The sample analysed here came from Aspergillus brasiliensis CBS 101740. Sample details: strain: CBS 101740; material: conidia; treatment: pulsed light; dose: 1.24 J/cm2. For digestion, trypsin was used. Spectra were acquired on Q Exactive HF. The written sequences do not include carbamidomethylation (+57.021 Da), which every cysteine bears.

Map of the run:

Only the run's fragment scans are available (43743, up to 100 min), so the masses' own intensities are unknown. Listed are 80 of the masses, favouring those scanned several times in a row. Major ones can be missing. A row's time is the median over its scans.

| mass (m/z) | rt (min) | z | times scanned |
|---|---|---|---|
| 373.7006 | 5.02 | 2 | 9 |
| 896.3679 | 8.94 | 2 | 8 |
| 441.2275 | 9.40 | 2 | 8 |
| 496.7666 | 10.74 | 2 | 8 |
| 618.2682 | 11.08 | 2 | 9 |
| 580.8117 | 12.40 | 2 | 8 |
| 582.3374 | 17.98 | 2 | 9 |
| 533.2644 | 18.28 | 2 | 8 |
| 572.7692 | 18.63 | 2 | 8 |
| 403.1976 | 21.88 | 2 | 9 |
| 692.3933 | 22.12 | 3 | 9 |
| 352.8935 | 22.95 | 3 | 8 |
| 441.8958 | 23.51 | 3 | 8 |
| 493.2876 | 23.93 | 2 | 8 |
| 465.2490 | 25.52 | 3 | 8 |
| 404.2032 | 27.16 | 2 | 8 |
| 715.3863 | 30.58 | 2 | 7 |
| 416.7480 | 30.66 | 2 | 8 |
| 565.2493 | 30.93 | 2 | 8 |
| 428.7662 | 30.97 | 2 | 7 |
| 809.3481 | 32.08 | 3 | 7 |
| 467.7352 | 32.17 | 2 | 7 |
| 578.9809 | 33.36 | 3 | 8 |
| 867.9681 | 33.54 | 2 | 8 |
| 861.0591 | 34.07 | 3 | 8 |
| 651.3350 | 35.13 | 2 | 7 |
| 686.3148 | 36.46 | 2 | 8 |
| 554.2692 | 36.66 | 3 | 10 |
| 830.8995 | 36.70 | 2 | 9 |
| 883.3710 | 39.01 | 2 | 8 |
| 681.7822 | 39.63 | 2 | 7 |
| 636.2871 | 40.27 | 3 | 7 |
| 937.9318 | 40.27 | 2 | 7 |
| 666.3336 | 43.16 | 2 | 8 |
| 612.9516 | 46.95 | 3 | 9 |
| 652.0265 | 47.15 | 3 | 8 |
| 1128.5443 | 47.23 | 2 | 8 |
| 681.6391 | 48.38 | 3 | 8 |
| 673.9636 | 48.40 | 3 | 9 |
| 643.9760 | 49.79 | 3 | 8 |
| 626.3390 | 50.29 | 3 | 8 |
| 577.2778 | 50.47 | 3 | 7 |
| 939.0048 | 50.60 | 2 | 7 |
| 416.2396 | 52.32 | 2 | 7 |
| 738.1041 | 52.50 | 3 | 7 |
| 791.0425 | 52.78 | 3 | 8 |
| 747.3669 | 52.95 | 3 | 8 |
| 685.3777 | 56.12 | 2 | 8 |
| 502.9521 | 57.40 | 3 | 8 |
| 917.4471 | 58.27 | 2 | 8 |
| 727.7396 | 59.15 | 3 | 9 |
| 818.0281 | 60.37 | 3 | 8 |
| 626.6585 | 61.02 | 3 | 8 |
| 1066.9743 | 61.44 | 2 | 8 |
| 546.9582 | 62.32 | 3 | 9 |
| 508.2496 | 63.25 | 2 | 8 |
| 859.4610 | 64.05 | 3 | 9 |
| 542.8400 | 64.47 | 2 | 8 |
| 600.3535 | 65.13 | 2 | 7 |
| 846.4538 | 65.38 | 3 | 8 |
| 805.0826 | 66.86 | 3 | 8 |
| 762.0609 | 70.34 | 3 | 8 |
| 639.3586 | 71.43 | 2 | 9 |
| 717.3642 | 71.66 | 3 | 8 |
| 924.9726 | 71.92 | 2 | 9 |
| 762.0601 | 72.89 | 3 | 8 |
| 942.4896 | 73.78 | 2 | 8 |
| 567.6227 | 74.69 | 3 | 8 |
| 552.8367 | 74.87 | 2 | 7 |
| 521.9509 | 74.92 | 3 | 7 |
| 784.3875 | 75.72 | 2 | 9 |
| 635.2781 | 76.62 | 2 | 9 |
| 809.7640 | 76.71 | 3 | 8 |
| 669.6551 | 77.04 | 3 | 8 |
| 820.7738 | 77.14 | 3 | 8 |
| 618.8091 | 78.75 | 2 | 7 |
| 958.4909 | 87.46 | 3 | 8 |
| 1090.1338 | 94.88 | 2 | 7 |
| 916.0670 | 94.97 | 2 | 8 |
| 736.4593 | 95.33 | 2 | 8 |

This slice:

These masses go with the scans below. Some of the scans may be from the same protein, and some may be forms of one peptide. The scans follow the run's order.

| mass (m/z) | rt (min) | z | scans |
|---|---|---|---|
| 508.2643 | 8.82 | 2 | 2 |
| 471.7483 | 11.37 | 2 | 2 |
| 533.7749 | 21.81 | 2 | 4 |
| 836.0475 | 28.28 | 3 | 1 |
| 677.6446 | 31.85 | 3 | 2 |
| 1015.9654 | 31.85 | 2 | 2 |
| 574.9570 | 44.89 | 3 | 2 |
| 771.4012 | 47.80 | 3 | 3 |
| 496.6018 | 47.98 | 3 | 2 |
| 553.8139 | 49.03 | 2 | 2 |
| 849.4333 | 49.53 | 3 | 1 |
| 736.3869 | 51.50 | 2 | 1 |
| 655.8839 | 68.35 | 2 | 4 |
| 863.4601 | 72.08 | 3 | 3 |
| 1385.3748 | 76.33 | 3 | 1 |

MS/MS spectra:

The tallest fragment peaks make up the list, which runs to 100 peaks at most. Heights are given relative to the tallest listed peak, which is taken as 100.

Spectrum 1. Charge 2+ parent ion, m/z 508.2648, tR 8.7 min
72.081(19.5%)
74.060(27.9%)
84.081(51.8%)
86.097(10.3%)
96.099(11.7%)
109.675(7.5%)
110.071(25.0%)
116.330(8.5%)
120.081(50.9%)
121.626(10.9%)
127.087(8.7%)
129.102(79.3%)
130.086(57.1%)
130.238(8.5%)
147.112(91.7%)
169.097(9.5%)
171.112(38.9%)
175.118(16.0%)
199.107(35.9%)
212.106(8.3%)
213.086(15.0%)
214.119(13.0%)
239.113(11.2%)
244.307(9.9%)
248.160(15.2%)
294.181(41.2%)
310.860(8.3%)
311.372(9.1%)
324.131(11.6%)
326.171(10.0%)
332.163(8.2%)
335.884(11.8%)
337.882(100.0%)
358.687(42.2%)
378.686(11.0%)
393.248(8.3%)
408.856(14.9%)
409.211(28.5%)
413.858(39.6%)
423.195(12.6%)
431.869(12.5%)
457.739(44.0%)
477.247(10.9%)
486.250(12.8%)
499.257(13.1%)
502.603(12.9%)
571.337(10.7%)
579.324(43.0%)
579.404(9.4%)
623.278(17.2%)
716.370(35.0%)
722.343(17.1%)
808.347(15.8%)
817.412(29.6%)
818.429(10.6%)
Fragment annotation:
y1 +K: 147.11
y2 +F: 294.18
y3 +V: 393.25
y6 +HGE: 716.37
y6^2: 358.69
y7 +T: 817.41
y7^2: 409.21
y8^2 +P: 457.74
b2 +TP: 199.11
b6: 623.28
b7 +V: 722.34
y1-18: 129.10
y1-17: 130.09
a1: 74.06
a2: 171.11
precursor-18^2: 499.26
internal-TH: 239.11
internal-HGE: 324.13
internal-HGEV: 423.20
imm(V): 72.08
imm(K-17): 84.08
imm(H): 110.07
imm(F): 120.08
Possible identities:
1) TPTHGEVFK (99%)

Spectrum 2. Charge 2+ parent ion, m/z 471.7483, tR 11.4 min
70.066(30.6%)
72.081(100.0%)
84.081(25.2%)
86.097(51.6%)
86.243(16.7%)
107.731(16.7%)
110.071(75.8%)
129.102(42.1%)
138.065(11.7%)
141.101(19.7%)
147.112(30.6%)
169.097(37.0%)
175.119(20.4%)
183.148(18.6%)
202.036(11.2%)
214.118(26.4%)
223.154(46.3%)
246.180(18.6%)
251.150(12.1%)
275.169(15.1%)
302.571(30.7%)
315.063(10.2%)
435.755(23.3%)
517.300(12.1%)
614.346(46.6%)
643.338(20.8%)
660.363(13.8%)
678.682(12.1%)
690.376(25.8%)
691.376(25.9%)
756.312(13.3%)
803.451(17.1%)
Fragment annotation:
y1 +K: 147.11
y2 +Q: 275.17
y4 +EI: 517.30
y5 +P: 614.35
b2 +VN: 214.12
y1-18: 129.10
imm(P): 70.07
imm(V): 72.08
imm(K-17): 84.08
imm(L/I): 86.10
Possible identities:
1) VNDPEIQK (98%)

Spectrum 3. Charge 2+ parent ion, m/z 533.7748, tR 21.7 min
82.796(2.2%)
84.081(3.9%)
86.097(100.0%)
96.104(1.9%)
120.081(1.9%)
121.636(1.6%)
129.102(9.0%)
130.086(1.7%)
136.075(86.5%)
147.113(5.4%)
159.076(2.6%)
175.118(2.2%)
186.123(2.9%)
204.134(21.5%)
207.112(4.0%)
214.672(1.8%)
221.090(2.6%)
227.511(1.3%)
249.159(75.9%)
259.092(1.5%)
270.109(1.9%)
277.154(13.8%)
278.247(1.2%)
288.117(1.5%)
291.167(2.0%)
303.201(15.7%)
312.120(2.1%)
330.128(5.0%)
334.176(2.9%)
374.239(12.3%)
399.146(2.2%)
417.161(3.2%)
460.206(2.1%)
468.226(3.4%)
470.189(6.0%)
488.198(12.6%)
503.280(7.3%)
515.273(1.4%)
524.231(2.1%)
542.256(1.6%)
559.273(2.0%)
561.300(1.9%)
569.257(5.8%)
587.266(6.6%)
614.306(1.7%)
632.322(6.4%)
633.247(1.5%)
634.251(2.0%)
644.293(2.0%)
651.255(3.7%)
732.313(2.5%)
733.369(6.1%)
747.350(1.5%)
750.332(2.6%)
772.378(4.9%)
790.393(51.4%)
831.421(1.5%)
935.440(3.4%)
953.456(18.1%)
Fragment annotation:
y1 +K: 147.11
y2 +G: 204.13
y3 +V: 303.20
y4 +A: 374.24
y5 +E: 503.28
y6 +E: 632.32
y7 +T: 733.37
y8 +G: 790.39
y9 +Y: 953.46
b2 +IY: 277.15
b3 +G: 334.18
y1-18: 129.10
y1-17: 130.09
y2-18: 186.12
y6-18: 614.31
y8-18: 772.38
y9-18: 935.44
y9-18^2: 468.23
a2: 249.16
internal-GT: 159.08
internal-YG: 221.09
internal-EE: 259.09
internal-GTE-18: 270.11
internal-GTE: 288.12
internal-EEA-18: 312.12
internal-EEA: 330.13
internal-GTEE: 417.16
imm(K-17): 84.08
imm(L/I): 86.10
imm(Y): 136.08
Possible identities:
1) IYGTEEAVGK (99%)

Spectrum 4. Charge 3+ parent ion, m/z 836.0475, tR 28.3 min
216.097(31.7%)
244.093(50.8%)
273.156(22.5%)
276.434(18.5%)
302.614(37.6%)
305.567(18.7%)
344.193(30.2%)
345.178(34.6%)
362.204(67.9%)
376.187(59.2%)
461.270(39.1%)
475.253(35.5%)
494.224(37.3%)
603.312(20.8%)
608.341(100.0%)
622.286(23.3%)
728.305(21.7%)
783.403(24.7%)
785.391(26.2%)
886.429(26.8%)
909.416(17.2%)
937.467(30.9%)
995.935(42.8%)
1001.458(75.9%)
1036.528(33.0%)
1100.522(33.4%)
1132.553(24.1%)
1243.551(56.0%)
Fragment annotation:
y4: 494.22
y6 +YK: 785.39
y7 +T: 886.43
y8 +D: 1001.46
y9 +V: 1100.52
y17^2: 995.94
b2 +NE: 244.09
b8: 783.40
b12: 1243.55
b12^2: 622.29
y8-64: 937.47
y9-64: 1036.53
a2: 216.10
internal-SGK: 273.16
Possible identities:
1) NESGKPAVEDTDYVDTYKAM[Oxidation]EK (90%)

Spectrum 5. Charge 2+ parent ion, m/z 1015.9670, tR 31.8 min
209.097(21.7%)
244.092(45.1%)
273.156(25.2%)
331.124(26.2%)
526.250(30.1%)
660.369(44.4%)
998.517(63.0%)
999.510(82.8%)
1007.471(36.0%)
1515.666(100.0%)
Fragment annotation:
y4: 526.25
y13: 1515.67
b2 +NE: 244.09
b3 +S: 331.12
internal-SGK: 273.16
Possible identities:
1) NESGKPAVEDTDYVDTYK (60%)

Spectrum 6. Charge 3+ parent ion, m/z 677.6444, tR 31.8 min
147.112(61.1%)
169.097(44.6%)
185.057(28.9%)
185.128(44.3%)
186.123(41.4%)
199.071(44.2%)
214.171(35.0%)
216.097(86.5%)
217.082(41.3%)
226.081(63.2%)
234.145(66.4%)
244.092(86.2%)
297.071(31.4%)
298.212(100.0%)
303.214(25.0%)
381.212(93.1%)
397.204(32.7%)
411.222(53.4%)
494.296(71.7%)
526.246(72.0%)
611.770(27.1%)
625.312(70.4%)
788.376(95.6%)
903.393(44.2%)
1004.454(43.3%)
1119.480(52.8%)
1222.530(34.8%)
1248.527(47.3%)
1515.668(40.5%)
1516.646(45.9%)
Compared with scan 4, the neutral mass is about 475.21 Da lighter. Recurring here: scan 4's b2. Shifted by that mass: scan 4's y7 to 411.22 (y3 here), y8 to 526.25 (y4 here), y9 to 625.31 (y5 here).
Fragment annotation:
y1 +K: 147.11
y3 +TY: 411.22
y4 +D: 526.25
y5 +V: 625.31
y6 +Y: 788.38
y7 +D: 903.39
y8 +T: 1004.45
y9 +D: 1119.48
y10 +E: 1248.53
y13 +PAV: 1515.67
b2 +NE: 244.09
b2-18: 226.08
a2: 216.10
internal-PA: 169.10
internal-GK: 186.12
internal-ES-18: 199.07
internal-ES: 217.08
internal-PAVE: 397.20
Possible identities:
1) NESGKPAVEDTDYVDTYK (99%)

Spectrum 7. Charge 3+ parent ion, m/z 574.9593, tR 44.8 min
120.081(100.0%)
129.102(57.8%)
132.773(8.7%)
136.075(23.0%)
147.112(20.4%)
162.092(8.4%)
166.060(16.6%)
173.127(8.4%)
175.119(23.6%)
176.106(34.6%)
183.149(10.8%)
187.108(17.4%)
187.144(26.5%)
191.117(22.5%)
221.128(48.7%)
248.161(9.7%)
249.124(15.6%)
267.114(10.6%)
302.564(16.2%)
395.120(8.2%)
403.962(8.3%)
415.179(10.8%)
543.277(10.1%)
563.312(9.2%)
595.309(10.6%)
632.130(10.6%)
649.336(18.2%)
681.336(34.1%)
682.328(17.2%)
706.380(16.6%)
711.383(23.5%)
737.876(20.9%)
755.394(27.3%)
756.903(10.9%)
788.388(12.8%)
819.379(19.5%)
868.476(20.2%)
Fragment annotation:
y1 +R: 175.12
y5: 682.33
y6 +H: 819.38
y9^2 +EKL: 595.31
y11^2 +GD: 681.34
y12^2 +I: 737.88
y13^2 +T: 788.39
b2 +FT: 249.12
y6-64: 755.39
y7-64: 868.48
y9-64^2: 563.31
y11-64^2: 649.34
a2: 221.13
internal-IGDE: 415.18
imm(F): 120.08
Possible identities:
1) FTIGDEKLHNVFM[Oxidation]R (99%)

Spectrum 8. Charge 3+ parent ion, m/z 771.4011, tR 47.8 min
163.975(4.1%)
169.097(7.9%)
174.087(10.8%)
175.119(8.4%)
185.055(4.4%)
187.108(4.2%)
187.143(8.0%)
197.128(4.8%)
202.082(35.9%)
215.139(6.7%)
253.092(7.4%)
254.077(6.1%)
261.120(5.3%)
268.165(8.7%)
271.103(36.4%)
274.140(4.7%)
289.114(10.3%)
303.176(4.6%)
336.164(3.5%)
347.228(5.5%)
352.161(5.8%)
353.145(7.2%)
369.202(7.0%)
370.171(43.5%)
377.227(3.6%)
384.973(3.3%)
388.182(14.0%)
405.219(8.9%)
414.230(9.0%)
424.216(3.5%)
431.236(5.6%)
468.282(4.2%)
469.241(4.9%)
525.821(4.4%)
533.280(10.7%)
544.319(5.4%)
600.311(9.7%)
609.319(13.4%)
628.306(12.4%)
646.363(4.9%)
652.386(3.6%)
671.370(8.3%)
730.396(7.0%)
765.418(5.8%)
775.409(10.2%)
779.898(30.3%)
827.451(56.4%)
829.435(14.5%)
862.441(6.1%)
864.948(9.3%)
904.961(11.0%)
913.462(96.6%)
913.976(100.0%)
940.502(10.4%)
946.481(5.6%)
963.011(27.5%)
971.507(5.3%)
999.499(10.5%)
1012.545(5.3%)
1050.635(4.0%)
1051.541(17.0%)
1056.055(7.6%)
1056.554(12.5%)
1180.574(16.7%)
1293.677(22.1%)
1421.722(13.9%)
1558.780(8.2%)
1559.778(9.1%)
Fragment annotation:
y1 +R: 175.12
y2 +Q: 303.18
y3 +Q: 431.24
y4 +L: 544.32
y5 +W: 730.40
y6 +P: 827.45
y6^2: 414.23
y8 +SH: 1051.54
y9 +E: 1180.57
y10 +L: 1293.68
y11 +Q: 1421.72
y12 +H: 1558.78
y12^2: 779.90
y13^2 +V: 829.44
y14^2 +A: 864.95
y15^2 +P: 913.46
y16^2 +V: 963.01
y17^2 +V: 1012.55
y18^2 +S: 1056.06
b2 +NS: 202.08
b3 +S: 289.11
b4 +V: 388.18
y15-17^2: 904.96
b2-17: 185.06
b3-18: 271.10
b4-18: 370.17
b5-18: 469.24
a2: 174.09
a3: 261.12
internal-PA: 169.10
internal-SV: 187.11
internal-VP: 197.13
internal-VPA: 268.17
internal-SSV: 274.14
internal-PAVHQ: 533.28
internal-PAVHQL: 646.36
y18^2 13C: 1056.55
y12 13C: 1559.78
Possible identities:
1) NSSVVPAVHQLESHPWLQQR (99%)

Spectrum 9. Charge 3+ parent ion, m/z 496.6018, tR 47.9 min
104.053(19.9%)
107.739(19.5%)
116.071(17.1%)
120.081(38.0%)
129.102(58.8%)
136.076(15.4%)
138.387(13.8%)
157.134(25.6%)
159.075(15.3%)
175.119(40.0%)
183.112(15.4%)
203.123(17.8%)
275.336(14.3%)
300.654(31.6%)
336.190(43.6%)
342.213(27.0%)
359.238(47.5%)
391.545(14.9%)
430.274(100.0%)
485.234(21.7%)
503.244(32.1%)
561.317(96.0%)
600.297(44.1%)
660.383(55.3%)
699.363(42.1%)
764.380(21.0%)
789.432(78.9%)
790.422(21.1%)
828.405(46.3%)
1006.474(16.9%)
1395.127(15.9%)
Fragment annotation:
y1 +R: 175.12
y3 +AL: 359.24
y4 +A: 430.27
y5 +M: 561.32
y6 +V: 660.38
y7 +E: 789.43
b2 +TG: 159.08
b5 +KTD: 503.24
b6 +P: 600.30
b6^2: 300.65
b7 +V: 699.36
b8 +E: 828.41
y3-17: 342.21
b5-18: 485.23
imm(M): 104.05
Possible identities:
1) TGKTDPVEVMAALR (99%)

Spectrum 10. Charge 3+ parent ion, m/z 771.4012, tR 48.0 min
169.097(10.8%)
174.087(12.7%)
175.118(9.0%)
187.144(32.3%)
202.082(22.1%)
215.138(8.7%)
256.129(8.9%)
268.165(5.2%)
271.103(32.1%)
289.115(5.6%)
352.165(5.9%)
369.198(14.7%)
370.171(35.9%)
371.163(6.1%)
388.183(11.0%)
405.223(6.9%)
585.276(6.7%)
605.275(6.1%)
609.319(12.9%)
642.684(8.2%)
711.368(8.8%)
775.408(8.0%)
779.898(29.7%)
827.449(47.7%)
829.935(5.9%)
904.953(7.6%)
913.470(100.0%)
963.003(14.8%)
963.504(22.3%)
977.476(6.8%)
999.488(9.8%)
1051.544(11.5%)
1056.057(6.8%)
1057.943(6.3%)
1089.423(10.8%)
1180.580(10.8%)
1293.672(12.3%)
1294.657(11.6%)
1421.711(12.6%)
The same precursor as scan 8 and at about the same time. Shared peaks include that scan's y8, y9, y10, y11, y12^2, y15^2, y16^2 and y18^2.
Fragment annotation:
y1 +R: 175.12
y6: 827.45
y8 +SH: 1051.54
y9 +E: 1180.58
y10 +L: 1293.67
y11 +Q: 1421.71
y11^2: 711.37
y12^2 +H: 779.90
y15^2 +PAV: 913.47
y16^2 +V: 963.00
y18^2 +SV: 1056.06
b2 +NS: 202.08
b3 +S: 289.12
b4 +V: 388.18
y15-17^2: 904.95
b3-18: 271.10
b4-18: 370.17
b4-17: 371.16
a2: 174.09
internal-PA: 169.10
internal-VPA: 268.17
internal-PAVH: 405.22
y16^2 13C: 963.50
Possible identities:
1) NSSVVPAVHQLESHPWLQQR (99%)

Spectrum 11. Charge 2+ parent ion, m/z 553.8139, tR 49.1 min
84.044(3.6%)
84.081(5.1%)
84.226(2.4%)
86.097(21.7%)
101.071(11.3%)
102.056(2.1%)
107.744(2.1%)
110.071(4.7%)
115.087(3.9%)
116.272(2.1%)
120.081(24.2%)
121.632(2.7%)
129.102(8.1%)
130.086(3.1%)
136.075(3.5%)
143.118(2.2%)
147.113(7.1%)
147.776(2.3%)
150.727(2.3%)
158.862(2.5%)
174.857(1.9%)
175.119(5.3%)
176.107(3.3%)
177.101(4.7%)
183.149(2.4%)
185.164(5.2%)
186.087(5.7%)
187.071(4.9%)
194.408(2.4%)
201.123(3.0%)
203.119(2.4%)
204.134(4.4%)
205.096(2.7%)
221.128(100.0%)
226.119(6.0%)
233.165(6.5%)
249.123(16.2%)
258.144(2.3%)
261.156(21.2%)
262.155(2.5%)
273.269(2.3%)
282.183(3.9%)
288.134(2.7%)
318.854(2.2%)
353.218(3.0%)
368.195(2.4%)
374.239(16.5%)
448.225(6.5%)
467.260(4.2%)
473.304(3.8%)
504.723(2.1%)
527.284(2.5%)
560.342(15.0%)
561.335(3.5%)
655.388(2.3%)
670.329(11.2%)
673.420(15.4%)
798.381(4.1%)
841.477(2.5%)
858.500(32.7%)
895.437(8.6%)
Fragment annotation:
y1 +K: 147.11
y2 +G: 204.13
y3 +G: 261.16
y4 +I: 374.24
y5 +V: 473.30
y6 +S: 560.34
y7 +L: 673.42
y9 +GQ: 858.50
b2 +TF: 249.12
y1-18: 129.10
y1-17: 130.09
y9-17: 841.48
b3-18: 288.13
a2: 221.13
internal-FG-28: 177.10
internal-GQ: 186.09
internal-LS: 201.12
internal-FG: 205.10
imm(Q-17): 84.04
imm(K-17): 84.08
imm(L/I): 86.10
imm(Q): 101.07
imm(F): 120.08
Possible identities:
1) TFGQLSVIGGK (99%)

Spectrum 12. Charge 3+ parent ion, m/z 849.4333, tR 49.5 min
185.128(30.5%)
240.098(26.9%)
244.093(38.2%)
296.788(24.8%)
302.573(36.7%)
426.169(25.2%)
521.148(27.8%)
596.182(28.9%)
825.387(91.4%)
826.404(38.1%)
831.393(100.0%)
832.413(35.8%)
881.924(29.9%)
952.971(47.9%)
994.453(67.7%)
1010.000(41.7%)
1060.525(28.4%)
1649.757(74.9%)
Fragment annotation:
y7: 831.39
y8 +Y: 994.45
y14: 1649.76
y14^2: 825.39
y15^2 +L: 881.92
y17^2 +AA: 952.97
b2 +AL: 185.13
internal-NE: 244.09
Possible identities:
1) ALNETLAALPDDTKVYPGHEYTK (90%)

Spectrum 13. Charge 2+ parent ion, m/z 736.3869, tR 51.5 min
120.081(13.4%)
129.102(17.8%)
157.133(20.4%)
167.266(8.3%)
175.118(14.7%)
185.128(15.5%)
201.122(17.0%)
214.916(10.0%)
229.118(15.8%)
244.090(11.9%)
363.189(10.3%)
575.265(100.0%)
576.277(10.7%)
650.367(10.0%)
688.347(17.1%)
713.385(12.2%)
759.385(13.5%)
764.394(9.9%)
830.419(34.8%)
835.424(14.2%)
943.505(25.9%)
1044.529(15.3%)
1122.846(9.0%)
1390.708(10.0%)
Fragment annotation:
y3 +DTK: 363.19
y5 +PD: 575.27
y6 +L: 688.35
y7 +A: 759.39
y8 +A: 830.42
y9 +L: 943.51
b2 +AL: 185.13
b7: 713.39
y1-18: 129.10
a2: 157.13
internal-NE: 244.09
Possible identities:
1) ALNETLAALPDDTK (99%)

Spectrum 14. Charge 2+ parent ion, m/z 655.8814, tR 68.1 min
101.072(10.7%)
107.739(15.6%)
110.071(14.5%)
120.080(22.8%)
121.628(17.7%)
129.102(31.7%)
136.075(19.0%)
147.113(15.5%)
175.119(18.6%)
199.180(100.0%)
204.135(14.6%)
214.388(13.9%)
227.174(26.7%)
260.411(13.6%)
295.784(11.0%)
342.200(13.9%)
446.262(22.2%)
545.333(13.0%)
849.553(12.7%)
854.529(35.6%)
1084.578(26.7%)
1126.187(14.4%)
Fragment annotation:
y1 +K: 147.11
y2 +G: 204.14
y4 +EI: 446.26
y5 +V: 545.33
y8 +PVL: 854.53
y10 +DD: 1084.58
b2 +LI: 227.17
b3 +D: 342.20
y1-18: 129.10
a2: 199.18
Possible identities:
1) LIDDPVLVEIGK (99%)

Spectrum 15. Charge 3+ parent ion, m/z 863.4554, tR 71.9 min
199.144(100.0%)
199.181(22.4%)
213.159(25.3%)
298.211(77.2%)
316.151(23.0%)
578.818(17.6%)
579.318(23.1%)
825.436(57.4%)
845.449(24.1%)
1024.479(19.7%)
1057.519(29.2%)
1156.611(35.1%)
Fragment annotation:
y8: 845.45
y11^2 +PTL: 578.82
b3 +ESV: 316.15
b8: 825.44
y11^2 13C: 579.32
Possible identities:
1) ESVIIDPANPPEVAPTLQSQINAGK (60%)

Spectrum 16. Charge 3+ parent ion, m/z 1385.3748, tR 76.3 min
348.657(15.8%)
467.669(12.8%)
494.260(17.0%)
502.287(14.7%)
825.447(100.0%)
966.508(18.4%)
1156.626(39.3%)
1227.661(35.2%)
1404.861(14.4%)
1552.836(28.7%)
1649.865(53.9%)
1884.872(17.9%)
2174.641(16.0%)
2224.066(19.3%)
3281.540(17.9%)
Fragment annotation:
y11: 1156.63
y12 +A: 1227.66
y15 +PEV: 1552.84
y16 +P: 1649.87
y16^2: 825.45
y19^2 +PAN: 966.51
internal-PPEVA: 494.26
Possible identities:
1) GNNYAYLVTDEPTKESVIIDPANPPEVAPTLQSQINAGK (60%)

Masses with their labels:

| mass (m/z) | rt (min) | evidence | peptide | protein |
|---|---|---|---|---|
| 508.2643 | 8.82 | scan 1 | TPTHGEVFK | hydroxyacylglutathione hydrolase (A0A1L9V054) |
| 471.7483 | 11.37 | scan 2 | VNDPEIQK | hydroxyacylglutathione hydrolase (A0A1L9V054) |
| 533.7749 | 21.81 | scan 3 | IYGTEEAVGK | D-xylose reductase [NAD(P)H] (A0A1L9UR43) |
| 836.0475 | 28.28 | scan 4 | NESGKPAVEDTDYVDTYKAM[Oxidation]EK | D-xylose reductase [NAD(P)H] (A0A1L9UR43) |
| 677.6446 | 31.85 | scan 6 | NESGKPAVEDTDYVDTYK | D-xylose reductase [NAD(P)H] (A0A1L9UR43) |
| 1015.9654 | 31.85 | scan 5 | NESGKPAVEDTDYVDTYK (uncertain) | D-xylose reductase [NAD(P)H] (A0A1L9UR43), if the peptide is right |
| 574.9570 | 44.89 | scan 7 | FTIGDEKLHNVFM[Oxidation]R | hydroxyacylglutathione hydrolase (A0A1L9V054) |
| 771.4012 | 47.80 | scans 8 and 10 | NSSVVPAVHQLESHPWLQQR | D-xylose reductase [NAD(P)H] (A0A1L9UR43) |
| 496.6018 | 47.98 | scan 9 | TGKTDPVEVMAALR | hydroxyacylglutathione hydrolase (A0A1L9V054) |
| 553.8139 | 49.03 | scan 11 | TFGQLSVIGGK | hydroxyacylglutathione hydrolase (A0A1L9V054) |
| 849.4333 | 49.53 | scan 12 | ALNETLAALPDDTKVYPGHEYTK | hydroxyacylglutathione hydrolase (A0A1L9V054) |
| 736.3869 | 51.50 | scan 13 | ALNETLAALPDDTK | hydroxyacylglutathione hydrolase (A0A1L9V054) |
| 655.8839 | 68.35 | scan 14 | LIDDPVLVEIGK | D-xylose reductase [NAD(P)H] (A0A1L9UR43) |
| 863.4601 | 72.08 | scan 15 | ESVIIDPANPPEVAPTLQSQINAGK (uncertain) | hydroxyacylglutathione hydrolase (A0A1L9V054), if the peptide is right |
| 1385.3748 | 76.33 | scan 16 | GNNYAYLVTDEPTKESVIIDPANPPEVAPTLQSQINAGK (uncertain) | hydroxyacylglutathione hydrolase (A0A1L9V054), if the peptide is right |

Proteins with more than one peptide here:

- Scans 1, 2, 7, 9, 11, 12 and 13: 7 peptides of hydroxyacylglutathione hydrolase (ASPBRDRAFT_202333, A0A1L9V054). These scans cover residues 473-483, 491-499, 556-578, 610-631 and 633-646 of its 652 residues. Scans 15 and 16 may belong here too.
- Scans 3, 4, 6, 8, 10 and 14: 5 peptides of D-xylose reductase [NAD(P)H] (ASPBRDRAFT_174976, A0A1L9UR43). These scans cover residues 47-56, 121-142, 168-187 and 222-233 of its 311 residues. Scan 5 may belong here too.